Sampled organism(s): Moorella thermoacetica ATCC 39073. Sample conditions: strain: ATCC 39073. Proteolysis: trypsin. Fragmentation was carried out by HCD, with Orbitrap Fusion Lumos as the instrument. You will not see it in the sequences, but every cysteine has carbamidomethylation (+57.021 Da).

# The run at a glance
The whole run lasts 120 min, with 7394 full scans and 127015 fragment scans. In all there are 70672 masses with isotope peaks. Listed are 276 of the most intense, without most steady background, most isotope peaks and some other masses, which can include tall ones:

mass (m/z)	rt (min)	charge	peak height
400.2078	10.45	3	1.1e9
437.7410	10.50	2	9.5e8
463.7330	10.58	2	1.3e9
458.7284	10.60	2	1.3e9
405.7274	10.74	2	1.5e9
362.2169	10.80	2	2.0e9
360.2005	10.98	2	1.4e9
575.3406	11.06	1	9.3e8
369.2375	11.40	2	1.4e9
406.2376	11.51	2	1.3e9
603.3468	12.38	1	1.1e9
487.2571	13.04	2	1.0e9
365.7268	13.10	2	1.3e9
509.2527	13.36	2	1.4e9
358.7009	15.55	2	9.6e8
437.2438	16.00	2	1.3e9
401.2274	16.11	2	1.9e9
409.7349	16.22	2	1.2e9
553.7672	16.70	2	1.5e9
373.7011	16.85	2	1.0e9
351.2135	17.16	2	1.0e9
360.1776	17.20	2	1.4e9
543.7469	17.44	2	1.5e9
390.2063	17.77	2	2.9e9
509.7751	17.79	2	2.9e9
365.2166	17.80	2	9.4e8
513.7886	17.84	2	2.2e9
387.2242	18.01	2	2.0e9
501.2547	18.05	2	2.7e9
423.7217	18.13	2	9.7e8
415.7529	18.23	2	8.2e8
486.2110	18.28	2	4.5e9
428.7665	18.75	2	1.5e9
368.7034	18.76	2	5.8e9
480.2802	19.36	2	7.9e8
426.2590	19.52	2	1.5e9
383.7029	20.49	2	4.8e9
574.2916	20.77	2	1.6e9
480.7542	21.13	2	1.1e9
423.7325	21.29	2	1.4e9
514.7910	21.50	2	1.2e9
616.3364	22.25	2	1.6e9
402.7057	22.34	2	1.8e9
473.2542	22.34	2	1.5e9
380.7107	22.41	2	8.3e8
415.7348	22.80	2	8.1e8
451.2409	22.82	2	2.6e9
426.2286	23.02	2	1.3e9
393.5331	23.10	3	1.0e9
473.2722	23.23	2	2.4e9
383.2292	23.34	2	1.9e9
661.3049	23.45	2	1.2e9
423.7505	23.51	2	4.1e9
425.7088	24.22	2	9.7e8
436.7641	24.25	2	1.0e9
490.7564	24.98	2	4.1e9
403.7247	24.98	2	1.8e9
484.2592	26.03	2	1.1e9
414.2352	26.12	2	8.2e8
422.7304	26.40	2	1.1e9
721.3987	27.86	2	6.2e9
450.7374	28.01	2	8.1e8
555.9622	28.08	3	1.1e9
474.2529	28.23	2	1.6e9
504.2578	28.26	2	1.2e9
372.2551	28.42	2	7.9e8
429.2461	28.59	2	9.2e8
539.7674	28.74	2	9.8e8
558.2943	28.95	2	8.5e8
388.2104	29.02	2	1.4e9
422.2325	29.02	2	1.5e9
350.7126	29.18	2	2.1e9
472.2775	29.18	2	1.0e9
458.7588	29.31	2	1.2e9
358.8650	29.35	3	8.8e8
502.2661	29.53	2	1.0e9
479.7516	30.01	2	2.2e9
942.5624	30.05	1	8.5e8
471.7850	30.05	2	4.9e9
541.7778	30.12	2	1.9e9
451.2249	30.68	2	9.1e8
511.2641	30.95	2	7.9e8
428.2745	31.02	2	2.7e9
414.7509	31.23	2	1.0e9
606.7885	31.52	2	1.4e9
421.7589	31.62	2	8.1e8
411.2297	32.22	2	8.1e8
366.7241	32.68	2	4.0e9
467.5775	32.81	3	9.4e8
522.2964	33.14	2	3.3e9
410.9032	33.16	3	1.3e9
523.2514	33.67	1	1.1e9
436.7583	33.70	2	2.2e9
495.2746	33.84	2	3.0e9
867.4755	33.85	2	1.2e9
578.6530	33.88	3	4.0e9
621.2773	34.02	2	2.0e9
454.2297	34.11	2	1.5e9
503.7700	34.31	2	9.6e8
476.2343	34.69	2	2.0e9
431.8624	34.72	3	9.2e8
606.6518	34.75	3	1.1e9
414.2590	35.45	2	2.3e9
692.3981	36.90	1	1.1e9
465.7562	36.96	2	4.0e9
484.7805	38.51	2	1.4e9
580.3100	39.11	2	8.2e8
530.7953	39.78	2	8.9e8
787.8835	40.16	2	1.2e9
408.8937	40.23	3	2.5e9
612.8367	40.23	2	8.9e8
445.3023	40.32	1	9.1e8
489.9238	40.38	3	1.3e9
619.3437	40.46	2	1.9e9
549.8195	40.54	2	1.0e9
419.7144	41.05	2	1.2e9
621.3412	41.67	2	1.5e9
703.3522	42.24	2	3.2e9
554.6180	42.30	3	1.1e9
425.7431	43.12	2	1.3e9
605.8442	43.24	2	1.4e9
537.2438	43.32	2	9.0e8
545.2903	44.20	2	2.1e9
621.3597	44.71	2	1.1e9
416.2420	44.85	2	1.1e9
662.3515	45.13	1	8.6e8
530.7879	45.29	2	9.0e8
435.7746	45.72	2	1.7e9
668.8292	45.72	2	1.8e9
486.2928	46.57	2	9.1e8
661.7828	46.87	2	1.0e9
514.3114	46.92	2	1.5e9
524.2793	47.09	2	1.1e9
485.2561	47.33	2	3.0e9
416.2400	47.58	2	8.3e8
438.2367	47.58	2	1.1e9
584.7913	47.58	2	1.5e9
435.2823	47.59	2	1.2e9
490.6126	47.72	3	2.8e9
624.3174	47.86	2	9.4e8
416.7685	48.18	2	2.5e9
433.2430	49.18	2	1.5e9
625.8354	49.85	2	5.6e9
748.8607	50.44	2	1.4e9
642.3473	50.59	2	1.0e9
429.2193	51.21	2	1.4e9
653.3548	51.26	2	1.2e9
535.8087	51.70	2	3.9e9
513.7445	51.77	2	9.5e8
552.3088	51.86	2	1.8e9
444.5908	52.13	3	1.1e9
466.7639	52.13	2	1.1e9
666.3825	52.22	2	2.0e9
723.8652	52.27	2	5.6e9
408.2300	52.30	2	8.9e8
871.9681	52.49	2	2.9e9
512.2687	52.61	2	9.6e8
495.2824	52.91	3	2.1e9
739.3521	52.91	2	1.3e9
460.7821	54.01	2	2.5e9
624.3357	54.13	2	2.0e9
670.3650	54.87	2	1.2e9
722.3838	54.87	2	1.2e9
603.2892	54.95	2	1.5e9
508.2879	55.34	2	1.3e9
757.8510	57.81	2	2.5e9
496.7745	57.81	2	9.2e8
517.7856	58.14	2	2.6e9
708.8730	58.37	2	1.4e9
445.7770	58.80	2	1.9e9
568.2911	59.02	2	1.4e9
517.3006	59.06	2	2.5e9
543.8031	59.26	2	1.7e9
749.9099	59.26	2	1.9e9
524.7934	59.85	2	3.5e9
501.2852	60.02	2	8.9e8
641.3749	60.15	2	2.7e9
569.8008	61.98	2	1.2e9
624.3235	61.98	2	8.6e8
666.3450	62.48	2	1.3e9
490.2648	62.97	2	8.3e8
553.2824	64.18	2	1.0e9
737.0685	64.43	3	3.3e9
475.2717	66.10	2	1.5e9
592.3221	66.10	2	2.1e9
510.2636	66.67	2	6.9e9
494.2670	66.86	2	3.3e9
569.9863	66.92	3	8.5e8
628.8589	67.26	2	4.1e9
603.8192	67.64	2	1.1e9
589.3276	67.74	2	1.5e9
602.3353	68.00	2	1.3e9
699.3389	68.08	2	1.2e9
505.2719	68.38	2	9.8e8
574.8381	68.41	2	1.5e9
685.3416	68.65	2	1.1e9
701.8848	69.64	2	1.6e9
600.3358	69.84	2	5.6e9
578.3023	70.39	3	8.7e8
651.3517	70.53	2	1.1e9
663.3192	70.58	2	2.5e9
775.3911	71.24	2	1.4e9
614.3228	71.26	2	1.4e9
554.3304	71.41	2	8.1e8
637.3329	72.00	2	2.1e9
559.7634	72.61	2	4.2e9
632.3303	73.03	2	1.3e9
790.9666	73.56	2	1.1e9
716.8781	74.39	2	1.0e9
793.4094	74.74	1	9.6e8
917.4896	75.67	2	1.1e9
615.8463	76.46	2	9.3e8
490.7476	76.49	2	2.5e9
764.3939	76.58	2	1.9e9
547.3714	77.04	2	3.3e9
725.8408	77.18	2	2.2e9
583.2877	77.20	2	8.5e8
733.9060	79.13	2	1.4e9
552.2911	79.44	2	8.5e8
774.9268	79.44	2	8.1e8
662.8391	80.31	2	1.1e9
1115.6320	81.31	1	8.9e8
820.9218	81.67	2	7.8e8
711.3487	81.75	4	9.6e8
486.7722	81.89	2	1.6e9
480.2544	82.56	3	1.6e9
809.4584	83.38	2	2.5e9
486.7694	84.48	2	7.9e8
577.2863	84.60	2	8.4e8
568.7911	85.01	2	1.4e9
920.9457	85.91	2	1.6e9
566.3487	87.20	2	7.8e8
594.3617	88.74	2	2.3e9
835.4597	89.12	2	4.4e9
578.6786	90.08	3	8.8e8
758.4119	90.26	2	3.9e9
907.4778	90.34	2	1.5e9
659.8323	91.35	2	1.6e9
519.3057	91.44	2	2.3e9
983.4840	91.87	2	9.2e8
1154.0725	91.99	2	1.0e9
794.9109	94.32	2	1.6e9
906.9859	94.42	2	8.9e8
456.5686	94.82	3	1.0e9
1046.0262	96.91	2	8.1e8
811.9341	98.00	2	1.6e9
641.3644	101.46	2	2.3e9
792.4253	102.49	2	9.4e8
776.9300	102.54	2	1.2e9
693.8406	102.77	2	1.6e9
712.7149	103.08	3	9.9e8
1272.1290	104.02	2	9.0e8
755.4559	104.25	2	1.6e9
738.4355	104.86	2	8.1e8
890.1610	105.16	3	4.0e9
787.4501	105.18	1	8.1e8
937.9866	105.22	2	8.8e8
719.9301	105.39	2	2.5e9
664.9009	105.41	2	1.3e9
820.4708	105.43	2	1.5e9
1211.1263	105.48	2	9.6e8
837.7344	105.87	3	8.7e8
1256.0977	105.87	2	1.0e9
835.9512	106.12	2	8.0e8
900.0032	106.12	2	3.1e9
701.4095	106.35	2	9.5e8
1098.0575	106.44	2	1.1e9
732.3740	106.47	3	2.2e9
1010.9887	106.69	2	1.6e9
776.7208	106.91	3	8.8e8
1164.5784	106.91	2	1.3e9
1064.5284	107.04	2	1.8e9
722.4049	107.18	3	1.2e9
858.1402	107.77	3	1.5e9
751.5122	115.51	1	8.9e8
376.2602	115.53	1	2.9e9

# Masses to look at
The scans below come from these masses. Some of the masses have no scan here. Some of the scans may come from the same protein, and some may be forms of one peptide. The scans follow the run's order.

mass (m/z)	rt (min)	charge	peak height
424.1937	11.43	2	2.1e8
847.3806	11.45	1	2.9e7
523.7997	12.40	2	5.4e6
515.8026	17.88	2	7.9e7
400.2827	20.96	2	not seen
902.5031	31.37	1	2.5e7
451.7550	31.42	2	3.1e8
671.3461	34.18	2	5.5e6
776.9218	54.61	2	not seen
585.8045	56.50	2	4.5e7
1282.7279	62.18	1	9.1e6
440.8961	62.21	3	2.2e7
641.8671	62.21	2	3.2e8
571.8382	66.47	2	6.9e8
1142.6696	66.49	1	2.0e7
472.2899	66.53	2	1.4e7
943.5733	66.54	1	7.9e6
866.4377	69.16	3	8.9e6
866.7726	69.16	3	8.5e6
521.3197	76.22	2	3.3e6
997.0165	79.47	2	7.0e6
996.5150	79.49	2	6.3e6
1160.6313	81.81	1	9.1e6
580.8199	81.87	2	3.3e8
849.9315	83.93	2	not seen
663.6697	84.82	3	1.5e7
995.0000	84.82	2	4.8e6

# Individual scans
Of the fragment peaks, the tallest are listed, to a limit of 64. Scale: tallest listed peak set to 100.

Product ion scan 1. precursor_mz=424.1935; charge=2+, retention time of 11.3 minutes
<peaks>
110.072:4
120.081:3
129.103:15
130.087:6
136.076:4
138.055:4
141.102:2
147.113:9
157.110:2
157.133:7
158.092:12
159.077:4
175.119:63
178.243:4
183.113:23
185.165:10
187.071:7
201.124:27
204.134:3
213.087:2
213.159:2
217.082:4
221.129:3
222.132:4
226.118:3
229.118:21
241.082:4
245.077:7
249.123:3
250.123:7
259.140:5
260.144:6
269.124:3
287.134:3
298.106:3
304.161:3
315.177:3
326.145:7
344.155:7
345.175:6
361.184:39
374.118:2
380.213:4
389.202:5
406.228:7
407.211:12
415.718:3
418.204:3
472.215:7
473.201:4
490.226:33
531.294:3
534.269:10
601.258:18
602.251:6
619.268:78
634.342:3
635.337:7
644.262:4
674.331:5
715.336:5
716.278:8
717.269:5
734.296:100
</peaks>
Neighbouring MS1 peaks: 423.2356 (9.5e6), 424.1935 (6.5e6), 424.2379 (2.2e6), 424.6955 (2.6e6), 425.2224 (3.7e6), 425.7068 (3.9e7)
Top hit: LDEEGER, very strong
From: Sulfide dehydrogenase (Flavoprotein) subunit SudB (Moth_1518, Q2RIB2)
Ions assigned:
m/z 734.296: y6
m/z 619.268: y5
m/z 175.119: y1
m/z 361.184: y3
m/z 490.226: y4
m/z 201.124: a2
m/z 229.118: b2
m/z 601.258: y5-H2O
m/z 158.092: y1-NH3
m/z 472.215: y4-H2O
m/z 344.155: y3-NH3
m/z 245.077: int. DE
m/z 187.071: int. EG
m/z 717.269: y6-NH3
m/z 473.201: y4-NH3
m/z 217.082: int. DE-CO
m/z 159.077: int. EG-CO
m/z 304.161: y2
m/z 287.134: y2-NH3
m/z 374.118: int. DEE
m/z 157.110: y1-H2O

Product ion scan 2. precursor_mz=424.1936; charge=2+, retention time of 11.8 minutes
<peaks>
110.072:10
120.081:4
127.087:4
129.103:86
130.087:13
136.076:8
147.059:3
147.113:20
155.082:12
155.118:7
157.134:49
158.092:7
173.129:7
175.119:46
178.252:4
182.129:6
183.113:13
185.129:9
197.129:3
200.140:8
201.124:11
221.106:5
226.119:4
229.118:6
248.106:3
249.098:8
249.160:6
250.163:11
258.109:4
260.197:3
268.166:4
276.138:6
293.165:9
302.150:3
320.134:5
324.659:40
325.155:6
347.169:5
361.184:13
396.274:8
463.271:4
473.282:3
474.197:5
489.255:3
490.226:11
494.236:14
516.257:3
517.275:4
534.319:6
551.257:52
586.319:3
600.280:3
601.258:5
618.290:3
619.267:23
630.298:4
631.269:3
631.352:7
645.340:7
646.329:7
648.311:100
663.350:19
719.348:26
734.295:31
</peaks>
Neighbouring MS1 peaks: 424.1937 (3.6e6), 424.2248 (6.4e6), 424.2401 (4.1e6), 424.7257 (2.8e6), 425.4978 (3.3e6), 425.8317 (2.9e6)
Same precursor as scan 1. Recurring here: that scan's b2, y1, y3, y4, y5 and y6.
Top hit: LDEEGER, very strong
From: Sulfide dehydrogenase (Flavoprotein) subunit SudB (Moth_1518, Q2RIB2)
Ions assigned:
m/z 175.119: y1
m/z 734.295: y6
m/z 619.267: y5
m/z 361.184: y3
m/z 490.226: y4
m/z 201.124: a2
m/z 158.092: y1-NH3
m/z 229.118: b2
m/z 601.258: y5-H2O

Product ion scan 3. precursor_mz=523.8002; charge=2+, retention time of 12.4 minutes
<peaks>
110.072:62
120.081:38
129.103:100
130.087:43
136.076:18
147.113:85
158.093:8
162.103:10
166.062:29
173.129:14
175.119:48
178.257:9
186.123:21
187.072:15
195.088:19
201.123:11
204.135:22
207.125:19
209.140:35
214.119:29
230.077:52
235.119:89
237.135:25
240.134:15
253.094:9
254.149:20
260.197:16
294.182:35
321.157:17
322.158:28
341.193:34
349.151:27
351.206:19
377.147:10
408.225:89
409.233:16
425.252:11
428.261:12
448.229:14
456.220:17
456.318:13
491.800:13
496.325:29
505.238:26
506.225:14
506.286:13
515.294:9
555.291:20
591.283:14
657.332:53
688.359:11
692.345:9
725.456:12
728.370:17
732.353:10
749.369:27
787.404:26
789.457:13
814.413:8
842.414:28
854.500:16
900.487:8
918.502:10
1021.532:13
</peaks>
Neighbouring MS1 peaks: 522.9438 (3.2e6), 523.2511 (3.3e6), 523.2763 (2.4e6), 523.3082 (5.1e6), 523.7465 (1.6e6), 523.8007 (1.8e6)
Top hit: KEVM(+15.99)SPVIK, very strong
From: Sulfide dehydrogenase (Flavoprotein) subunit SudB (Moth_1518, Q2RIB2)
Ions assigned:
m/z 129.103: y1-H2O
m/z 147.113: y1
m/z 130.087: y1-NH3
m/z 787.404: b7
m/z 260.197: y2
m/z 854.500: y8-CH4SO
m/z 240.134: b2-H2O
m/z 591.283: b5
m/z 456.318: y4
m/z 789.457: y7
m/z 491.800: prec-CH4SO++
m/z 725.456: y7-CH4SO
m/z 918.502: y8
m/z 515.294: prec-NH3++
m/z 900.487: b8

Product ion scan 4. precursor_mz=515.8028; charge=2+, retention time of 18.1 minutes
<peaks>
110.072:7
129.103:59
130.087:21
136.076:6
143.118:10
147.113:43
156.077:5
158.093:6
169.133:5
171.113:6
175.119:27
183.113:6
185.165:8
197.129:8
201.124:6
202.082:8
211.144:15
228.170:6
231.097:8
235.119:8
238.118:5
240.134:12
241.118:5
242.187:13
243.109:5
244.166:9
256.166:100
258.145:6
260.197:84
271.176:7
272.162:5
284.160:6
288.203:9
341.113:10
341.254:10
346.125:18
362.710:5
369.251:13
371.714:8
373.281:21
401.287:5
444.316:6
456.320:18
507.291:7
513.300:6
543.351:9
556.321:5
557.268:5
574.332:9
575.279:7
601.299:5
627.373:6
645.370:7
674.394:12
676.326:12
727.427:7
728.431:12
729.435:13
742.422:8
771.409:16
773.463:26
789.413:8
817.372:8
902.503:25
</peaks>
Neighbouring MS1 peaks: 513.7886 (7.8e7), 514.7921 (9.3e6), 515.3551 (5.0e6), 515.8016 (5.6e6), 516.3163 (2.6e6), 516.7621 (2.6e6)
Compared with scan 3, the neutral mass is about 15.99 Da lighter. Recurring here: that scan's y1, y2 and y4. Moved by the same mass: scan 3's b7 to 771.409, y7 to 773.463, y8 to 902.503.
Top hit: KEVMSPVIK, very strong
From: Sulfide dehydrogenase (Flavoprotein) subunit SudB (Moth_1518, Q2RIB2)
Ions assigned:
m/z 260.197: y2
m/z 129.103: y1-H2O
m/z 147.113: y1
m/z 773.463: y7
m/z 902.503: y8
m/z 130.087: y1-NH3
m/z 456.320: y4
m/z 771.409: b7
m/z 242.187: y2-H2O
m/z 240.134: b2-H2O
m/z 674.394: y6
m/z 341.254: y3-H2O
m/z 543.351: y5
m/z 507.291: prec-NH3++
m/z 258.145: b2
m/z 284.160: int. SPV
m/z 241.118: b2-NH3

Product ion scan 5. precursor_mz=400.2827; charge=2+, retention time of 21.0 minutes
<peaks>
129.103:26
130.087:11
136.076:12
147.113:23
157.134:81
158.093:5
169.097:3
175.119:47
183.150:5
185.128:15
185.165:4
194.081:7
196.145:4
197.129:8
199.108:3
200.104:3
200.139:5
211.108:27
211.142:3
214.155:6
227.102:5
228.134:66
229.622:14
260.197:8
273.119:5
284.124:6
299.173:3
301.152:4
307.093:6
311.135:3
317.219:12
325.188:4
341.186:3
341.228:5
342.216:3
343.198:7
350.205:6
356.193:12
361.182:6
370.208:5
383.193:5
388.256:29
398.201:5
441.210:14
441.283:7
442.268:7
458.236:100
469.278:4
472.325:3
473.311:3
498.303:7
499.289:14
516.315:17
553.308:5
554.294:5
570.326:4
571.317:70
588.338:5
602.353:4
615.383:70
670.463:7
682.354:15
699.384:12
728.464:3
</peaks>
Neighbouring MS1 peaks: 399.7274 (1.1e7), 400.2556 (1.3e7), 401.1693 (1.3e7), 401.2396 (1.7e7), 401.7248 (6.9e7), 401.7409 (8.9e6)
Top hit: KVVIALR with an M+1 precursor, weak
From: RNA-binding protein KhpB (khpB, Q2RFI7), if the peptide is right
Ions assigned:
m/z 175.119: y1
m/z 670.463: y6
m/z 158.093: y1-NH3
m/z 341.228: y3-H2O
m/z 472.325: y4
m/z 211.142: b2-NH3
m/z 342.216: y3-NH3

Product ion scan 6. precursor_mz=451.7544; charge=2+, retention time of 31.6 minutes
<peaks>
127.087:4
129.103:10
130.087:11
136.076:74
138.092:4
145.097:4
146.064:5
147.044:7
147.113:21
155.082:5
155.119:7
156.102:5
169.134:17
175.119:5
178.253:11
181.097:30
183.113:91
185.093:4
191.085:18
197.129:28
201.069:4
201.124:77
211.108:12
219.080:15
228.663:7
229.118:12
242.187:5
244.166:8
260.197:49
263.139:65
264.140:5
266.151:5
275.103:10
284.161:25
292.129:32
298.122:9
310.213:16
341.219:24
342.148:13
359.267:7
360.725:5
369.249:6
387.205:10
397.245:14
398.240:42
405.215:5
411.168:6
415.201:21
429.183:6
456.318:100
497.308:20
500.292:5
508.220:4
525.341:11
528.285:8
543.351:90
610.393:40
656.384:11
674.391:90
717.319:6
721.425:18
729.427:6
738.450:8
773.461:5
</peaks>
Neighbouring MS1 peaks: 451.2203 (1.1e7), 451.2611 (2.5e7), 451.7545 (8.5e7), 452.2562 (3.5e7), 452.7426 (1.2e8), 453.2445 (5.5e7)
Relative to scan 4, the neutral mass is about 128.10 Da lighter. Shared peaks include that scan's y1, y2, y4, y5, y6 and y7.
Top hit: EVMSPVIK, very strong
From: Sulfide dehydrogenase (Flavoprotein) subunit SudB (Moth_1518, Q2RIB2)
Ions assigned:
m/z 456.318: y4
m/z 674.391: y6
m/z 543.351: y5
m/z 201.124: a2
m/z 260.197: y2
m/z 197.129: int. PV
m/z 284.161: int. SPV
m/z 147.113: y1
m/z 415.201: int. VMSP
m/z 191.085: int. MS-CO
m/z 169.134: int. PV-CO
m/z 310.213: int. PVI
m/z 219.080: int. MS
m/z 397.245: int. SPVI
m/z 342.148: b3-H2O
m/z 211.108: b2-H2O
m/z 229.118: b2
m/z 656.384: y6-H2O
m/z 130.087: y1-NH3
m/z 525.341: y5-H2O
m/z 129.103: y1-H2O
m/z 359.267: y3
m/z 228.663: y4++
m/z 429.183: b4-H2O
m/z 266.151: int. SPV-H2O
m/z 773.461: y7
m/z 242.187: y2-H2O
m/z 201.069: int. MS-H2O
m/z 185.093: int. SP
Likely also present: YQIVGPPK/2 at m/z 451.26, with y2 244.166, b2 292.129, y3 341.219, y4 398.240, b3 405.215, y5 497.308, y6 610.393, y7 738.450

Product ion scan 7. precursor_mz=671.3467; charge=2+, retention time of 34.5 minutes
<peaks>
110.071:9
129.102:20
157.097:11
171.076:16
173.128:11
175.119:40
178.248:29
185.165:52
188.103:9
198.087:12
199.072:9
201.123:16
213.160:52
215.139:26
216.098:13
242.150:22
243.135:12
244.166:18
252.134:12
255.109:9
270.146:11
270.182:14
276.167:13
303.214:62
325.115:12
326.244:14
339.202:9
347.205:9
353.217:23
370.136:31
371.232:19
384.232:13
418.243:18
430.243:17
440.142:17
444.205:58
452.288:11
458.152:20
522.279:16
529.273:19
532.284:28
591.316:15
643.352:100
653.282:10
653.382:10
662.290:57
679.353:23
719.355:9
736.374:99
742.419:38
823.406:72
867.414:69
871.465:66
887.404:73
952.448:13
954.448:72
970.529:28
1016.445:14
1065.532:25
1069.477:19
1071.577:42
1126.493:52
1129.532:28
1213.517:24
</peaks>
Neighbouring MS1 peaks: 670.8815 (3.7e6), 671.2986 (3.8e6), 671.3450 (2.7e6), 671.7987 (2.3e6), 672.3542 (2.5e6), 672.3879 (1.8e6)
Top hit: IVLEPM(+15.99)NPQER, very strong
From: RNA-binding protein KhpB (khpB, Q2RFI7)
Ions assigned:
m/z 887.404: y7
m/z 823.406: y7-CH4SO
m/z 444.205: y7++
m/z 213.160: b2
m/z 185.165: a2
m/z 175.119: y1
m/z 1129.532: y9
m/z 1065.532: y9-CH4SO
m/z 529.273: y4
m/z 326.244: b3
m/z 1016.445: y8
m/z 952.448: y8-CH4SO
Likely also present: QSGDSMGFNAATR/2 at m/z 671.30, with b2 216.098, y2 276.167, y3 347.205, y4 418.243, y5 532.284, y6 679.353, y7 736.374, y8 867.414, y9 954.448, y10 1069.477, y11 1126.493

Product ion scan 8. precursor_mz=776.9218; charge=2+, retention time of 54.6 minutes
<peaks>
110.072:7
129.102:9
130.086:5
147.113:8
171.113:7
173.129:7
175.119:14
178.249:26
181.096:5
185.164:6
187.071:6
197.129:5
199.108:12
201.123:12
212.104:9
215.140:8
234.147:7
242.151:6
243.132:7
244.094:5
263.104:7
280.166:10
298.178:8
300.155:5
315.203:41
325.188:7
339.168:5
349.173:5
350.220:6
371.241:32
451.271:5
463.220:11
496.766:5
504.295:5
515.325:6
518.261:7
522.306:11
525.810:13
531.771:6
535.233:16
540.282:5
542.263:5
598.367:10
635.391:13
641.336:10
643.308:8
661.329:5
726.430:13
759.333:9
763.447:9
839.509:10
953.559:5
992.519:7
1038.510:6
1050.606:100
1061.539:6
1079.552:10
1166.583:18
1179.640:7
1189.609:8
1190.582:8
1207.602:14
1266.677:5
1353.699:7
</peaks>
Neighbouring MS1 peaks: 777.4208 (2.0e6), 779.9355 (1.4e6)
Top hit: VIHTALQNDSQILT, very strong
From: RNA-binding protein KhpB (khpB, Q2RFI7)
Ions assigned:
m/z 1207.602: b11
m/z 635.391: b6
m/z 522.306: b5
m/z 1079.552: b10
m/z 763.447: b7
m/z 1190.582: b11-NH3
m/z 1189.609: b11-H2O
m/z 215.140: y2-H2O
m/z 992.519: b9
m/z 110.072: immonium H
m/z 531.771: b10-NH3++
m/z 350.220: b3
m/z 185.164: a2
m/z 1061.539: b10-H2O
m/z 540.282: b10++
m/z 496.766: b9++
m/z 504.295: b5-H2O
m/z 451.271: b4

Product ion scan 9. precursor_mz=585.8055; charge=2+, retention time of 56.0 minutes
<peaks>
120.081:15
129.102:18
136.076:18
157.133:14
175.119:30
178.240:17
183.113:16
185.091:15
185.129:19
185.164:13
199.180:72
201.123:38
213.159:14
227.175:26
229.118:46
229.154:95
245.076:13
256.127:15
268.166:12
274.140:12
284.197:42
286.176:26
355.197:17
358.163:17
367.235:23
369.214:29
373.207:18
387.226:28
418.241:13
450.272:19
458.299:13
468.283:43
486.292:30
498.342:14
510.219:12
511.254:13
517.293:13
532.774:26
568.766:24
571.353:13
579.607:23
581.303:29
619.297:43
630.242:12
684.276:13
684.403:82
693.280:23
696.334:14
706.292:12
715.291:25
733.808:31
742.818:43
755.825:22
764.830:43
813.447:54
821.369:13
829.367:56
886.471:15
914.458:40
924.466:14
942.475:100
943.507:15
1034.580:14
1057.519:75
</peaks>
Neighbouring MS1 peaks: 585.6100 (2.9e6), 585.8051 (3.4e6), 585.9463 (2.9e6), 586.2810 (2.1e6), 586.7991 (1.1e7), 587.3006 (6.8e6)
Against scan 2, this peptide measures about 323.22 Da heavier. Shared peaks include scan 2's b2. Shifted by that mass: scan 2's y1 to 498.342 (y4 here), y3 to 684.403 (y6 here), y4 to 813.447 (y7 here), y5 to 942.475 (y8 here), y6 to 1057.519 (y9 here).
Top hit: LDEEGERIPL, very strong
From: Sulfide dehydrogenase (Flavoprotein) subunit SudB (Moth_1518, Q2RIB2)
Ions assigned:
m/z 942.475: y8
m/z 229.154: y2
m/z 684.403: y6
m/z 1057.519: y9
m/z 829.367: b7
m/z 813.447: y7
m/z 229.118: b2
m/z 201.123: a2
m/z 358.163: b3
m/z 498.342: y4
m/z 924.466: y8-H2O
m/z 511.254: b9-H2O++

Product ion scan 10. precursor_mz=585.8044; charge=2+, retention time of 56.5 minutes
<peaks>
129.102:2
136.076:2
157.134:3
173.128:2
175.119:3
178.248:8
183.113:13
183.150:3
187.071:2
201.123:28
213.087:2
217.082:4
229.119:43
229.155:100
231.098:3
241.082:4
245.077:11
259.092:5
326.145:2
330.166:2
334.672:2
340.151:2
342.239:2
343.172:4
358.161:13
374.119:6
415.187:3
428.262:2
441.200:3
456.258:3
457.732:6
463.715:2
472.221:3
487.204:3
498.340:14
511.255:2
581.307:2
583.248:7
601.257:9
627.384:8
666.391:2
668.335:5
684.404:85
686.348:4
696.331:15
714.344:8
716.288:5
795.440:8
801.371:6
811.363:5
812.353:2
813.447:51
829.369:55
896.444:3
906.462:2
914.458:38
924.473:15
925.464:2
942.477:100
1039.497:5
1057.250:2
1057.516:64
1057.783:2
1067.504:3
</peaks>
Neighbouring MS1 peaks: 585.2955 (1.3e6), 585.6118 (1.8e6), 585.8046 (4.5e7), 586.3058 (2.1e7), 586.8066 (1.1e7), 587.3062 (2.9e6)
The same precursor as scan 9 and at about the same time. The peaks in common include scan 9's b2, b3, b7, y2, y4, y6, y7 and y9.
Top hit: LDEEGERIPL, very strong
From: Sulfide dehydrogenase (Flavoprotein) subunit SudB (Moth_1518, Q2RIB2)
Ions assigned:
m/z 229.155: y2
m/z 684.404: y6
m/z 1057.516: y9
m/z 829.369: b7
m/z 813.447: y7
m/z 229.119: b2
m/z 201.123: a2
m/z 924.473: y8-H2O
m/z 498.340: y4
m/z 358.161: b3
m/z 245.077: int. DE
m/z 627.384: y5
m/z 795.440: y7-H2O
m/z 801.371: a7
m/z 374.119: int. DEE
m/z 811.363: b7-H2O
m/z 259.092: int. EE
m/z 1039.497: b9
m/z 343.172: int. GER
m/z 241.082: int. EE-H2O
m/z 217.082: int. DE-CO
m/z 415.187: b7++
m/z 487.204: b4
m/z 231.098: int. EE-CO
m/z 456.258: int. GERI
m/z 925.464: y8-NH3
m/z 342.239: y3
m/z 187.071: int. EG
m/z 340.151: b3-H2O
m/z 330.166: a3
m/z 666.391: y6-H2O
m/z 511.255: b9-H2O++

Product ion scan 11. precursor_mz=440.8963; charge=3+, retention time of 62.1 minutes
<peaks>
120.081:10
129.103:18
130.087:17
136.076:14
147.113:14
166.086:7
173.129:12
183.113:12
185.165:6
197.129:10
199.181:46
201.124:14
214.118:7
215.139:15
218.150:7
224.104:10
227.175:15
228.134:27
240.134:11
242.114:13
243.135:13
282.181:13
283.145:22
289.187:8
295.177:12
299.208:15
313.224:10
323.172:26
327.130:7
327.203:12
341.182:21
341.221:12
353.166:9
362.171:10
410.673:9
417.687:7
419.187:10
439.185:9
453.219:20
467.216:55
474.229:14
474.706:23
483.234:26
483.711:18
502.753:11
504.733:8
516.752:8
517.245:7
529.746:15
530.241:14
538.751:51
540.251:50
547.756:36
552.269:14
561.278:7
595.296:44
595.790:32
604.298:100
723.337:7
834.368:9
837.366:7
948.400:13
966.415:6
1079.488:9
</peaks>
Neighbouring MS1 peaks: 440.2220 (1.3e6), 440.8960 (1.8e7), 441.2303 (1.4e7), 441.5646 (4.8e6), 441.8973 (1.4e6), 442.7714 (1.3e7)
Top hit: LLEIEAPEVAAK + a calcium ion in place of two protons (+37.947 Da) (site open), strong
From: Sulfide dehydrogenase (Flavoprotein) subunit SudB (Moth_1518, Q2RIB2)
Ions assigned:
m/z 604.298: y11++
m/z 538.751: y10-H2O++
m/z 199.181: a2
m/z 595.296: y11-H2O++
m/z 547.756: y10++
m/z 595.790: y11-NH3++
m/z 483.234: y9++
m/z 129.103: y1-H2O
m/z 130.087: y1-NH3
m/z 227.175: b2
m/z 215.139: int. LE-CO
m/z 147.113: y1
m/z 474.229: y9-H2O++
m/z 201.124: y2-NH3
m/z 243.135: int. LE
m/z 362.171: y7++
m/z 353.166: y7-H2O++
m/z 834.368: y8-H2O
m/z 289.187: y3
m/z 723.337: y7
m/z 417.687: y8-H2O++
m/z 218.150: y2

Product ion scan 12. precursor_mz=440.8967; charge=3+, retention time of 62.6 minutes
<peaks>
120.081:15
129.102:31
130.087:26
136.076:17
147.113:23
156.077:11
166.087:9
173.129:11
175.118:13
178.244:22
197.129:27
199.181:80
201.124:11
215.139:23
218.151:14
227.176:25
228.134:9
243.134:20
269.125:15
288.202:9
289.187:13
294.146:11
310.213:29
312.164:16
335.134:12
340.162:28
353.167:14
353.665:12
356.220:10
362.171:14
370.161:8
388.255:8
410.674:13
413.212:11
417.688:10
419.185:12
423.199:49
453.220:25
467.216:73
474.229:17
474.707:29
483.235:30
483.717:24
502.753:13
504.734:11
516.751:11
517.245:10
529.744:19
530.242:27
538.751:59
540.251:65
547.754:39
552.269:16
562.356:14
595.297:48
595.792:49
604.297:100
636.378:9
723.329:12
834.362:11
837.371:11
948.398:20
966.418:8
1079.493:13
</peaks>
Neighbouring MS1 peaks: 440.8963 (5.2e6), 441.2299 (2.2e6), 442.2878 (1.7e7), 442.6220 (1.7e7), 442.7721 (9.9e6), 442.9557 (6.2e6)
The same precursor as scan 11 and at about the same time. The peaks in common include scan 11's y1, y2, y3, y7, y7++, y9++, y10++ and y11++.
Top hit: LLEIEAPEVAAK with a calcium ion in place of two protons (+37.947 Da) (unlocalised), strong
From: Sulfide dehydrogenase (Flavoprotein) subunit SudB (Moth_1518, Q2RIB2)
Ions assigned:
m/z 604.297: y11++
m/z 199.181: a2
m/z 538.751: y10-H2O++
m/z 595.297: y11-H2O++
m/z 547.754: y10++
m/z 129.102: y1-H2O
m/z 483.235: y9++
m/z 130.087: y1-NH3
m/z 227.176: b2
m/z 147.113: y1
m/z 215.139: int. LE-CO
m/z 243.134: int. LE
m/z 474.229: y9-H2O++
m/z 269.125: y5-H2O++
m/z 353.167: y7-H2O++
m/z 362.171: y7++
m/z 218.151: y2
m/z 289.187: y3
m/z 723.329: y7
m/z 834.362: y8-H2O
m/z 201.124: y2-NH3
m/z 356.220: b3
m/z 417.688: y8-H2O++
m/z 388.255: y4

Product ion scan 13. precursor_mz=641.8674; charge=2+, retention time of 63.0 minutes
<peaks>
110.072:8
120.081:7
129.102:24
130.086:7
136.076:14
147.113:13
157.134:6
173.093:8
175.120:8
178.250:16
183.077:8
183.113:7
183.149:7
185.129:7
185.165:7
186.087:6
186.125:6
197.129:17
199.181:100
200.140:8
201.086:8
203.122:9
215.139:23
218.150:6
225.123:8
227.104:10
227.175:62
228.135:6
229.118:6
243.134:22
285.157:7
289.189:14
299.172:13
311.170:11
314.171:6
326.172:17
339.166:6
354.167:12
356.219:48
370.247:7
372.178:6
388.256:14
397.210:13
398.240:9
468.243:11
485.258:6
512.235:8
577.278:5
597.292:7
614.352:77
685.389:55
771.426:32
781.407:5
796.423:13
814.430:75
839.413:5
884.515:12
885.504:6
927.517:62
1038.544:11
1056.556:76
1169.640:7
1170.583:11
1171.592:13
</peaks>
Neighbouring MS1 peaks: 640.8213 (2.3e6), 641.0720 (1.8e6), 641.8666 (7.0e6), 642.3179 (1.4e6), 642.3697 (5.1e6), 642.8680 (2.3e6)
Relative to scan 11, the neutral mass is about 37.95 Da lighter. Recurring here: that scan's b2, y1, y2 and y3. Moved by the same mass: that scan's y7 to 685.389.
Top hit: LLEIEAPEVAAK, very strong
From: Sulfide dehydrogenase (Flavoprotein) subunit SudB (Moth_1518, Q2RIB2)
Ions assigned:
m/z 199.181: a2
m/z 614.352: y6
m/z 1056.556: y10
m/z 814.430: y8
m/z 227.175: b2
m/z 927.517: y9
m/z 685.389: y7
m/z 356.219: b3
m/z 129.102: y1-H2O
m/z 215.139: int. LE-CO
m/z 243.134: int. LE
m/z 326.172: int. PEV
m/z 388.256: y4
m/z 289.189: y3
m/z 796.423: y8-H2O
m/z 397.210: int. APEV
m/z 147.113: y1
m/z 354.167: int. EIE-H2O
m/z 1038.544: y10-H2O
m/z 468.243: int. PEVAA
m/z 227.104: int. PE
m/z 173.093: int. EA-CO
m/z 225.123: int. LE-H2O
m/z 201.086: int. EA
m/z 200.140: y2-H2O
m/z 183.077: int. EA-H2O
m/z 130.086: y1-NH3
m/z 370.247: y4-H2O
m/z 1169.640: y11
m/z 218.150: y2
m/z 485.258: int. LEIE
m/z 229.118: int. EV
m/z 314.171: int. IEA
m/z 372.178: int. EIE

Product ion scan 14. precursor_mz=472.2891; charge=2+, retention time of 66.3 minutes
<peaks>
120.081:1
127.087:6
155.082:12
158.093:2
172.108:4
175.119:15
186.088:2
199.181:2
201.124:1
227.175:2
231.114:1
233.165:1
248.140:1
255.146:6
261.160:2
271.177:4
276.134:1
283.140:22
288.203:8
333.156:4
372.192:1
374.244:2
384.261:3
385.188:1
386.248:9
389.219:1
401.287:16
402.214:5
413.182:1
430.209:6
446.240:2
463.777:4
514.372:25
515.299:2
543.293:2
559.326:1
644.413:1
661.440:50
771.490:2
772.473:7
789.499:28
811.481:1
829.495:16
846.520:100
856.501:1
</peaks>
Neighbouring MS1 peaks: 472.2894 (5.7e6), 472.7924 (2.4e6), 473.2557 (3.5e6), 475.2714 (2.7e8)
Top hit: PGQFIILR, very strong
From: Sulfide dehydrogenase (Flavoprotein) subunit SudB (Moth_1518, Q2RIB2)
Ions assigned:
m/z 846.520: y7
m/z 661.440: y5
m/z 789.499: y6
m/z 514.372: y4
m/z 283.140: b3
m/z 401.287: y3
m/z 829.495: y7-NH3
m/z 175.119: y1
m/z 155.082: b2
m/z 288.203: y2
m/z 772.473: y6-NH3
m/z 430.209: b4
m/z 255.146: a3
m/z 127.087: a2
m/z 402.214: a4
m/z 463.777: prec-NH3++
m/z 271.177: y2-NH3
m/z 333.156: int. GQF
m/z 384.261: y3-NH3
m/z 543.293: b5
m/z 446.240: int. GQFI
m/z 261.160: int. FI
m/z 186.088: int. GQ
m/z 515.299: a5
m/z 227.175: int. II
m/z 199.181: int. II-CO
m/z 374.244: int. FII
m/z 158.093: y1-NH3
m/z 413.182: b4-NH3
m/z 248.140: int. QF-CO
m/z 389.219: int. QFI
m/z 233.165: int. FI-CO
m/z 644.413: y5-NH3
m/z 276.134: int. QF
m/z 120.081: immonium F

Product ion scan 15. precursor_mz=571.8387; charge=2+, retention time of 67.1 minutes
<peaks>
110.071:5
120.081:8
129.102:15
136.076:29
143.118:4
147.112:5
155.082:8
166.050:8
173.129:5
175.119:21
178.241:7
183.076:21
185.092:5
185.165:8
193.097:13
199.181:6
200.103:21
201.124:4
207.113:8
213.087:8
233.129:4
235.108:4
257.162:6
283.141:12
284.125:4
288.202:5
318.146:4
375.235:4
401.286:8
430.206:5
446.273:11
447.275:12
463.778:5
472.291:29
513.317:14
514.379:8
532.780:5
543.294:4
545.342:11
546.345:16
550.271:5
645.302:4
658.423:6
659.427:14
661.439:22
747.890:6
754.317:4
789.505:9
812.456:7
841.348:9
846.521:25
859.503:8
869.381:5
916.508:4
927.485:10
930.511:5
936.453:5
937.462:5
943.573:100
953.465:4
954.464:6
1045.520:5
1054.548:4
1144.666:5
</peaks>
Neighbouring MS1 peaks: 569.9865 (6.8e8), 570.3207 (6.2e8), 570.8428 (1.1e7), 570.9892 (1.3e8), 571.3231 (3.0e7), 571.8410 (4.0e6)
Relative to scan 14, this peptide measures about 199.10 Da heavier. Shared peaks include that scan's y1, y2, y3, y5, y6 and y7.
Top hit: AQPGQFIILR, very strong
From: Sulfide dehydrogenase (Flavoprotein) subunit SudB (Moth_1518, Q2RIB2)
Ions assigned:
m/z 943.573: y8
m/z 472.291: y8++
m/z 846.521: y7
m/z 661.439: y5
m/z 175.119: y1
m/z 200.103: b2
m/z 183.076: b2-NH3
m/z 283.141: int. QPG
m/z 789.505: y6
m/z 120.081: immonium F
m/z 155.082: int. PG
m/z 401.286: y3
m/z 430.206: int. PGQF
m/z 288.202: y2
m/z 463.778: y8-NH3++
m/z 543.294: int. PGQFI

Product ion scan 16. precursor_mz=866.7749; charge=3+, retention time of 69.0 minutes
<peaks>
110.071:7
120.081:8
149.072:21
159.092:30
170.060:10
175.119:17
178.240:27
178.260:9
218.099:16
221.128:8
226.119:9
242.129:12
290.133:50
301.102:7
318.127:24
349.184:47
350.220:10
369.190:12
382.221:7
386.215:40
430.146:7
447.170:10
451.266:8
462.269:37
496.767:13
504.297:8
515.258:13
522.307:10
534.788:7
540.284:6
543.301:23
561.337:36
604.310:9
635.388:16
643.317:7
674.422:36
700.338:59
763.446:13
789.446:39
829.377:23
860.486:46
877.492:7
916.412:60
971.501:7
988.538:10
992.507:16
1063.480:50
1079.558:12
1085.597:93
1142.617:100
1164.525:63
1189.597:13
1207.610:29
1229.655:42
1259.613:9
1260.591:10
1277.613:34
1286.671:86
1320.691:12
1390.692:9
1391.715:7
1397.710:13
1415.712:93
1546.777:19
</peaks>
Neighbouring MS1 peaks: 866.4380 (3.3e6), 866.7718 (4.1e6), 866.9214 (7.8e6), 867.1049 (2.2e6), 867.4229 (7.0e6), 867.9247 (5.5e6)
Top hit: VIHTALQNDSQILTFSEGQEPNR with an M+1 precursor, very strong
From: RNA-binding protein KhpB (khpB, Q2RFI7)
Ions assigned:
m/z 1164.525: y10
m/z 916.412: y8
m/z 700.338: y6
m/z 1063.480: y9
m/z 386.215: y3
m/z 1277.613: y11
m/z 1207.610: b11
m/z 829.377: y7
m/z 175.119: y1
m/z 635.388: b6
m/z 992.507: b9
m/z 763.446: b7
m/z 1189.597: b11-H2O
m/z 496.767: b9++
m/z 515.258: y4
m/z 369.190: y3-NH3
m/z 1320.691: b12
m/z 1079.558: b10
m/z 350.220: b3
m/z 522.307: b5
m/z 1260.591: y11-NH3
m/z 1390.692: y12
m/z 1259.613: y11-H2O
m/z 604.310: b11++
m/z 504.297: b5-H2O
m/z 120.081: immonium F
m/z 451.266: b4
m/z 877.492: b8
m/z 110.071: immonium H
m/z 382.221: b7++
m/z 643.317: y5
m/z 540.284: b10++

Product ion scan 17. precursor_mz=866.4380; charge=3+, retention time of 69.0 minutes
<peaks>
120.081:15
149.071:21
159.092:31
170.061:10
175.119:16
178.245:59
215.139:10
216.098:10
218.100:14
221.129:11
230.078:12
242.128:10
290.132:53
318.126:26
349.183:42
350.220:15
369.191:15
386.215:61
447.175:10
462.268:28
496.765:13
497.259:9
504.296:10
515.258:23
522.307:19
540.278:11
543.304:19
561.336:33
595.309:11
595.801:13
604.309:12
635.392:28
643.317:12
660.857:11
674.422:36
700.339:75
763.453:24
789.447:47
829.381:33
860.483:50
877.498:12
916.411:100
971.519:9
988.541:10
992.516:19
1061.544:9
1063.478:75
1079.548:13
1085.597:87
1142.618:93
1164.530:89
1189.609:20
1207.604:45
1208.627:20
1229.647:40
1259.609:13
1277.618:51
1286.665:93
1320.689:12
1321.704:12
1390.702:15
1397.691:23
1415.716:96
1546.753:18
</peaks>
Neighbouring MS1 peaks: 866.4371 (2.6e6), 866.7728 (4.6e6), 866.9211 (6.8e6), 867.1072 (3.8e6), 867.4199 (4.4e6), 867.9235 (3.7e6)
Compared with scan 8, this peptide measures about 1044.46 Da heavier. The peaks in common include that scan's b5, b6, b7, b9, b9++, b10, b10++ and b11.
Top hit: VIHTALQNDSQILTFSEGQEPNR, very strong
From: RNA-binding protein KhpB (khpB, Q2RFI7)
Ions assigned:
m/z 916.411: y8
m/z 1164.530: y10
m/z 700.339: y6
m/z 1063.478: y9
m/z 386.215: y3
m/z 1277.618: y11
m/z 1207.604: b11
m/z 829.381: y7
m/z 635.392: b6
m/z 763.453: b7
m/z 515.258: y4
m/z 1189.609: b11-H2O
m/z 992.516: b9
m/z 522.307: b5
m/z 175.119: y1
m/z 369.191: y3-NH3
m/z 350.220: b3
m/z 120.081: immonium F
m/z 1390.702: y12
m/z 1079.548: b10
m/z 595.801: b11-NH3++
m/z 1259.609: y11-H2O
m/z 496.765: b9++
m/z 643.317: y5
m/z 604.309: b11++
m/z 1320.689: b12
m/z 1321.704: b12 isotope
m/z 877.498: b8
m/z 230.078: int. ND
m/z 660.857: b12++
m/z 595.309: b11-H2O++
m/z 540.278: b10++
m/z 216.098: int. SQ
m/z 215.139: int. LT
m/z 504.296: b5-H2O
m/z 1061.544: b10-H2O
Likely also present: WMEGSGPQADIVISSR/2 at m/z 866.92, with b2 318.126, y3 349.183, y4 462.268, y5 561.336, y6 674.422, y7 789.447, y8 860.483, y9 988.541, y10 1085.597, y11 1142.618, y12 1229.647, y13 1286.665, y14 1415.716, y15 1546.753

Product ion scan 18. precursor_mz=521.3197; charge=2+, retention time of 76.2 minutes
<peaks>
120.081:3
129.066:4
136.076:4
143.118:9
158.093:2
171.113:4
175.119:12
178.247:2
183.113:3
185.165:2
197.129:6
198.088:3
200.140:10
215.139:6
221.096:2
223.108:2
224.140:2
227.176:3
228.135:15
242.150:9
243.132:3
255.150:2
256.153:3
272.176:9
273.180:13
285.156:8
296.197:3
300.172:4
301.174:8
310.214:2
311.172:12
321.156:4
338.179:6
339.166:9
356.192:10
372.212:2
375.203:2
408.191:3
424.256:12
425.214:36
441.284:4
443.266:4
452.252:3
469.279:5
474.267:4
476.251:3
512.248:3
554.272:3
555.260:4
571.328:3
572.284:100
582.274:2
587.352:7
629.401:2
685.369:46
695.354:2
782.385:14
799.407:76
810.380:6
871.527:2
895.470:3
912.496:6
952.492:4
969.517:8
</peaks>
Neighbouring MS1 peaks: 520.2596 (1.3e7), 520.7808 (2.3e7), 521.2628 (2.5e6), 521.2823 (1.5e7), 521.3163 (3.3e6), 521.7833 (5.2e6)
Top hit: VAELVELIR, strong
From: 2-oxoglutarate ferredoxin oxidoreductase, alpha subunit (Moth_1984, Q2RH07)
Ions assigned:
m/z 175.119: y1
m/z 143.118: a2
m/z 171.113: b2
m/z 629.401: y5
m/z 158.093: y1-NH3
m/z 871.527: y7
Likely also present: AGLNLFSYR/2 at m/z 520.78, with b2 129.066, b3 242.150, y2 338.179, b4 356.192, y3 425.214, b5 469.279, y4 572.284, y5 685.369, y6 799.407, y7 912.496, y8 969.517

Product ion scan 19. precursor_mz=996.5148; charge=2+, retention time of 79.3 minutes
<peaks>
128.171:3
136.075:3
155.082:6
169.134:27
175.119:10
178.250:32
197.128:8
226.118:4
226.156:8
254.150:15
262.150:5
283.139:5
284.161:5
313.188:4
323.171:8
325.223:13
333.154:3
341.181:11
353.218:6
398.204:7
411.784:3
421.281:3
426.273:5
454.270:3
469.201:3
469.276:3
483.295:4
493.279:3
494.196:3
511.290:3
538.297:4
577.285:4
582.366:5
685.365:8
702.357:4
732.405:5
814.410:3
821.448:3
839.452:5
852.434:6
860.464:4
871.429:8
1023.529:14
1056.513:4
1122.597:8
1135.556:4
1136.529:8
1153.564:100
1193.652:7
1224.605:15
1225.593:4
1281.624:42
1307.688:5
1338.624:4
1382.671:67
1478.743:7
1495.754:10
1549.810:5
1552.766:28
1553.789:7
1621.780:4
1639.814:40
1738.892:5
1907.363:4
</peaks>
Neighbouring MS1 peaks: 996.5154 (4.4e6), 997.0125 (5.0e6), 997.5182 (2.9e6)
Top hit: VGPVSGITGAPGQGEFYLSR, very strong
From: 2-oxoglutarate ferredoxin oxidoreductase, alpha subunit (Moth_1984, Q2RH07)
Ions assigned:
m/z 1153.564: y10
m/z 1382.671: y13
m/z 1281.624: y12
m/z 1639.814: y16
m/z 1552.766: y15
m/z 169.134: int. PV-CO
m/z 1224.605: y11
m/z 254.150: b3
m/z 325.223: a4
m/z 341.181: int. GPVS
m/z 1495.754: y14
m/z 175.119: y1
m/z 685.365: y5
m/z 197.128: int. PV
m/z 871.429: y7
m/z 1136.529: y10-NH3
m/z 226.156: a3
m/z 155.082: int. GP
m/z 353.218: b4
m/z 1738.892: y17
m/z 283.139: int. PGQ
m/z 284.161: int. PVS
m/z 262.150: y2
m/z 1056.513: y9
m/z 1135.556: y10-H2O
m/z 538.297: y4
m/z 1621.780: y16-H2O
m/z 226.118: int. GAP
m/z 577.285: y10++
m/z 454.270: int. PVSGI
m/z 469.201: int. PGQGE
m/z 821.448: b10-H2O
m/z 814.410: y6
m/z 136.075: immonium Y

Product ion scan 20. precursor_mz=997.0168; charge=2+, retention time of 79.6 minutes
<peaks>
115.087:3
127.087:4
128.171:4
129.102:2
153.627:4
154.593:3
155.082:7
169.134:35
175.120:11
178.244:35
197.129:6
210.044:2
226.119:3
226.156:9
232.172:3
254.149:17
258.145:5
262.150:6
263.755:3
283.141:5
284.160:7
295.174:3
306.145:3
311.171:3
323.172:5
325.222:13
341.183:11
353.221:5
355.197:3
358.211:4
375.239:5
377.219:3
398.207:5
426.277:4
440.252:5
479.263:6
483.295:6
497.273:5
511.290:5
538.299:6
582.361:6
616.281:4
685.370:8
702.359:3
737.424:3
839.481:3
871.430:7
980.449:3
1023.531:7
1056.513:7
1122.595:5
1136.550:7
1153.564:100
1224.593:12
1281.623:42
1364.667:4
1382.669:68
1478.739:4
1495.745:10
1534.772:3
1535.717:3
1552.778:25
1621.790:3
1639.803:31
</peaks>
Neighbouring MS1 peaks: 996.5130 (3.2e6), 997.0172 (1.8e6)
Top hit: VGPVSGITGAPGQGEFYLSR with an M+1 precursor, very strong
From: 2-oxoglutarate ferredoxin oxidoreductase, alpha subunit (Moth_1984, Q2RH07)
Ions assigned:
m/z 1153.564: y10
m/z 1382.669: y13
m/z 1281.623: y12
m/z 169.134: int. PV-CO
m/z 1639.803: y16
m/z 1552.778: y15
m/z 254.149: b3
m/z 325.222: a4
m/z 1224.593: y11
m/z 341.183: int. GPVS
m/z 175.120: y1
m/z 1495.745: y14
m/z 226.156: a3
m/z 685.370: y5
m/z 284.160: int. PVS
m/z 1136.550: y10-NH3
m/z 871.430: y7
m/z 1056.513: y9
m/z 155.082: int. GP
m/z 538.299: y4
m/z 197.129: int. PV
m/z 262.150: y2
m/z 479.263: b6-H2O
m/z 283.141: int. PGQ
m/z 258.145: int. SGI
m/z 497.273: b6
m/z 353.221: b4
m/z 440.252: b5
m/z 375.239: y3
m/z 1478.739: y14-NH3
m/z 358.211: y3-NH3
m/z 127.087: int. GP-CO
m/z 1364.667: y13-H2O
m/z 226.119: int. GAP
m/z 1621.790: y16-H2O
m/z 1534.772: y15-H2O
m/z 129.102: a2

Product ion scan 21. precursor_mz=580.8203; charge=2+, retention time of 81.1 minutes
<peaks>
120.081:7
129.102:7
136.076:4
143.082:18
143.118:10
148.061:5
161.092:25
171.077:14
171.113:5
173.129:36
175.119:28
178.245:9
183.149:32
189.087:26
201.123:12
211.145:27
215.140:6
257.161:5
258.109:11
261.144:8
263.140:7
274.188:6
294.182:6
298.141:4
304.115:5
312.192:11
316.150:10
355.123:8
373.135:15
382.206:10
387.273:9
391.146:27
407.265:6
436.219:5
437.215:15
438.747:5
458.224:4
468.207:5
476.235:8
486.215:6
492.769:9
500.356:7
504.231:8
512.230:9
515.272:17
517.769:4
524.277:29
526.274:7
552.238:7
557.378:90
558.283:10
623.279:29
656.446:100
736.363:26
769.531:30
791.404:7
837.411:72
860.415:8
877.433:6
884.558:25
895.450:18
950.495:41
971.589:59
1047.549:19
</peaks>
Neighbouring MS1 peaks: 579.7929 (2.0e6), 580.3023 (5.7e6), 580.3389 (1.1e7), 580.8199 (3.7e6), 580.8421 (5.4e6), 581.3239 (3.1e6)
Top hit: IPLTIADFDR, very strong
From: Sulfide dehydrogenase (Flavoprotein) subunit SudB (Moth_1518, Q2RIB2)
Ions assigned:
m/z 837.411: y7
m/z 950.495: y8
m/z 183.149: a2
m/z 623.279: y5
m/z 524.277: y9++
m/z 175.119: y1
m/z 211.145: b2
m/z 736.363: y6
m/z 1047.549: y9
m/z 515.272: y9-H2O++
m/z 437.215: y3
m/z 312.192: int. PLT
m/z 552.238: y4
m/z 120.081: immonium F
m/z 407.265: b4-H2O
m/z 294.182: int. PLT-H2O
Likely also present: STSDIVGLIVR/2 at m/z 580.34, with b2 189.087, y2 274.188, y3 387.273, b4 391.146, y4 500.356, b5 504.231, y5 557.378, y6 656.446, y7 769.531, y8 884.558, y9 971.589

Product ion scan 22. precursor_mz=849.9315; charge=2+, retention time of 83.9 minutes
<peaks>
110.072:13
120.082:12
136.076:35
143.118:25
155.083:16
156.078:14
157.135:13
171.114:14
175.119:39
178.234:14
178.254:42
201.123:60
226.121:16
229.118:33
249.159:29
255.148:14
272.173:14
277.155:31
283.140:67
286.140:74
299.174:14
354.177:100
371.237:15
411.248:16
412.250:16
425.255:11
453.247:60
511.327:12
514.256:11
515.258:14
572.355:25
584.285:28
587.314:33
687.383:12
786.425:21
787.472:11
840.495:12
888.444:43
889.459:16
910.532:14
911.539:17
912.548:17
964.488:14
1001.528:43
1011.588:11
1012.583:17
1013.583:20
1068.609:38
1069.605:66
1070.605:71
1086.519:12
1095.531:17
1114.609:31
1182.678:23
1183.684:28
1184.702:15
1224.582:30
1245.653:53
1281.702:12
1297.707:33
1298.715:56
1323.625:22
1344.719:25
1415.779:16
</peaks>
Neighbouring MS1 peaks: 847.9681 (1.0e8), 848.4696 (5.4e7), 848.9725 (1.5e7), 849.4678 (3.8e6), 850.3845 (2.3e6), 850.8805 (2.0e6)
Top hit: YLVVEMNYDGQLVR, strong
From: 2-oxoglutarate ferredoxin oxidoreductase, alpha subunit (Moth_1984, Q2RH07)
Ions assigned:
m/z 175.119: y1
m/z 136.076: immonium Y
m/z 277.155: b2
m/z 1224.582: y10
m/z 249.159: a2
m/z 572.355: y5
m/z 1323.625: y11
m/z 1095.531: y9
m/z 964.488: y8
m/z 687.383: y6

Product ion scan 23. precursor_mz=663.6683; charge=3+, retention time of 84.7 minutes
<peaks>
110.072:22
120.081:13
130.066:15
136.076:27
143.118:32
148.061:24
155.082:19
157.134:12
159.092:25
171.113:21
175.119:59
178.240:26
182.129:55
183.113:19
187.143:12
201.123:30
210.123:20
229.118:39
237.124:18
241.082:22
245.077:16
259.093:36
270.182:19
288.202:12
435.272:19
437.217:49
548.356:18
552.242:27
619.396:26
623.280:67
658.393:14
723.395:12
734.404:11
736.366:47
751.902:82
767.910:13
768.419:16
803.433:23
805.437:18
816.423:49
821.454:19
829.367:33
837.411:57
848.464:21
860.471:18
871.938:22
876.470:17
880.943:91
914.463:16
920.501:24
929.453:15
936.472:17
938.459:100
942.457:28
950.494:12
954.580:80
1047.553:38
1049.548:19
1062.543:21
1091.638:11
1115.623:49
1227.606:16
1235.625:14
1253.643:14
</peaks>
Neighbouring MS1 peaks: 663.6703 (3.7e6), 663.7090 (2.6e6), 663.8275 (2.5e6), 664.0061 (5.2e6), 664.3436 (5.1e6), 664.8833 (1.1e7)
Relative to scan 9, the neutral mass is about 818.39 Da heavier. Shared peaks include scan 9's b2 and b7. Moved by the same mass: that scan's y2 to 1047.553 (y9 here).
Top hit: LDEEGERIPLTIADFDR, very strong
From: Sulfide dehydrogenase (Flavoprotein) subunit SudB (Moth_1518, Q2RIB2)
Ions assigned:
m/z 938.459: y16++
m/z 880.943: y15++
m/z 751.902: y13++
m/z 623.280: y5
m/z 175.119: y1
m/z 837.411: y7
m/z 816.423: y14++
m/z 437.217: y3
m/z 736.366: y6
m/z 229.118: b2
m/z 1047.553: y9
m/z 259.093: int. EE
m/z 829.367: b7
m/z 201.123: a2
m/z 942.457: b8
m/z 552.242: y4
m/z 241.082: int. EE-H2O
m/z 871.938: y15-H2O++
m/z 245.077: int. DE
m/z 914.463: a8
m/z 929.453: y16-H2O++
m/z 1235.625: b11-H2O
m/z 1253.643: b11
m/z 120.081: immonium F
m/z 723.395: y12++
m/z 950.494: y8

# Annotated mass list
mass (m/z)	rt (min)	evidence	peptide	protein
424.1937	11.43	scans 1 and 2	LDEEGER	Sulfide dehydrogenase (Flavoprotein) subunit SudB (Q2RIB2)
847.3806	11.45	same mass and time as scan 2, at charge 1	LDEEGER	Sulfide dehydrogenase (Flavoprotein) subunit SudB (Q2RIB2)
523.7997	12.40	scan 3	KEVM(+15.99)SPVIK	Sulfide dehydrogenase (Flavoprotein) subunit SudB (Q2RIB2)
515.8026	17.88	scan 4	KEVMSPVIK	Sulfide dehydrogenase (Flavoprotein) subunit SudB (Q2RIB2)
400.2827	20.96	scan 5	KVVIALR with an M+1 precursor (uncertain)	khpB, if the peptide is right
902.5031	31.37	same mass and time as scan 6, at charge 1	EVMSPVIK	Sulfide dehydrogenase (Flavoprotein) subunit SudB (Q2RIB2)
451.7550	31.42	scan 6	EVMSPVIK	Sulfide dehydrogenase (Flavoprotein) subunit SudB (Q2RIB2)
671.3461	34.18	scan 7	IVLEPM(+15.99)NPQER	khpB
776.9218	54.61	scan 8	VIHTALQNDSQILT	khpB
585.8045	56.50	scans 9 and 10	LDEEGERIPL	Sulfide dehydrogenase (Flavoprotein) subunit SudB (Q2RIB2)
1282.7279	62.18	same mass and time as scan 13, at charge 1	LLEIEAPEVAAK	Sulfide dehydrogenase (Flavoprotein) subunit SudB (Q2RIB2)
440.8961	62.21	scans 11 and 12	LLEIEAPEVAAK with a calcium ion in place of two protons (+37.947 Da); the site is not settled	Sulfide dehydrogenase (Flavoprotein) subunit SudB (Q2RIB2)
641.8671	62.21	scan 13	LLEIEAPEVAAK	Sulfide dehydrogenase (Flavoprotein) subunit SudB (Q2RIB2)
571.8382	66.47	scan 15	AQPGQFIILR	Sulfide dehydrogenase (Flavoprotein) subunit SudB (Q2RIB2)
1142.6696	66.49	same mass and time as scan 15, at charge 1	AQPGQFIILR	Sulfide dehydrogenase (Flavoprotein) subunit SudB (Q2RIB2)
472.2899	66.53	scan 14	PGQFIILR	Sulfide dehydrogenase (Flavoprotein) subunit SudB (Q2RIB2)
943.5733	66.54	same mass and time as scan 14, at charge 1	PGQFIILR	Sulfide dehydrogenase (Flavoprotein) subunit SudB (Q2RIB2)
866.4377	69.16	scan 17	VIHTALQNDSQILTFSEGQEPNR	khpB
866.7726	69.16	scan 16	VIHTALQNDSQILTFSEGQEPNR with an M+1 precursor	khpB
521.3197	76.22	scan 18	VAELVELIR	2-oxoglutarate ferredoxin oxidoreductase, alpha subunit (Q2RH07)
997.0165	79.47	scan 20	VGPVSGITGAPGQGEFYLSR with an M+1 precursor	2-oxoglutarate ferredoxin oxidoreductase, alpha subunit (Q2RH07)
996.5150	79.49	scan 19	VGPVSGITGAPGQGEFYLSR	2-oxoglutarate ferredoxin oxidoreductase, alpha subunit (Q2RH07)
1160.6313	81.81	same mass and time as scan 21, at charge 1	IPLTIADFDR	Sulfide dehydrogenase (Flavoprotein) subunit SudB (Q2RIB2)
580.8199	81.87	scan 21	IPLTIADFDR	Sulfide dehydrogenase (Flavoprotein) subunit SudB (Q2RIB2)
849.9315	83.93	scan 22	YLVVEMNYDGQLVR	2-oxoglutarate ferredoxin oxidoreductase, alpha subunit (Q2RH07)
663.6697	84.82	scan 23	LDEEGERIPLTIADFDR	Sulfide dehydrogenase (Flavoprotein) subunit SudB (Q2RIB2)
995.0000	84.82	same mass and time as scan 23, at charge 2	LDEEGERIPLTIADFDR	Sulfide dehydrogenase (Flavoprotein) subunit SudB (Q2RIB2)

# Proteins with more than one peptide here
- Scans 1, 2, 3, 4, 6, 9, 10, 11, 12, 13, 14, 15, 21 and 23: 9 peptides of Sulfide dehydrogenase (Flavoprotein) subunit SudB (Moth_1518, Q2RIB2). These scans cover residues 7-54 of its 279 residues.
- Scans 7, 8, 16 and 17: 3 peptides of RNA-binding protein KhpB (khpB, Q2RFI7). These scans cover residues 164-174 and 176-198 of its 206 residues. Scan 5 may belong here too.
- Scans 18, 19, 20 and 22: 3 peptides of 2-oxoglutarate ferredoxin oxidoreductase, alpha subunit (Moth_1984, Q2RH07). These scans cover residues 107-126, 327-340 and 364-372 of its 390 residues.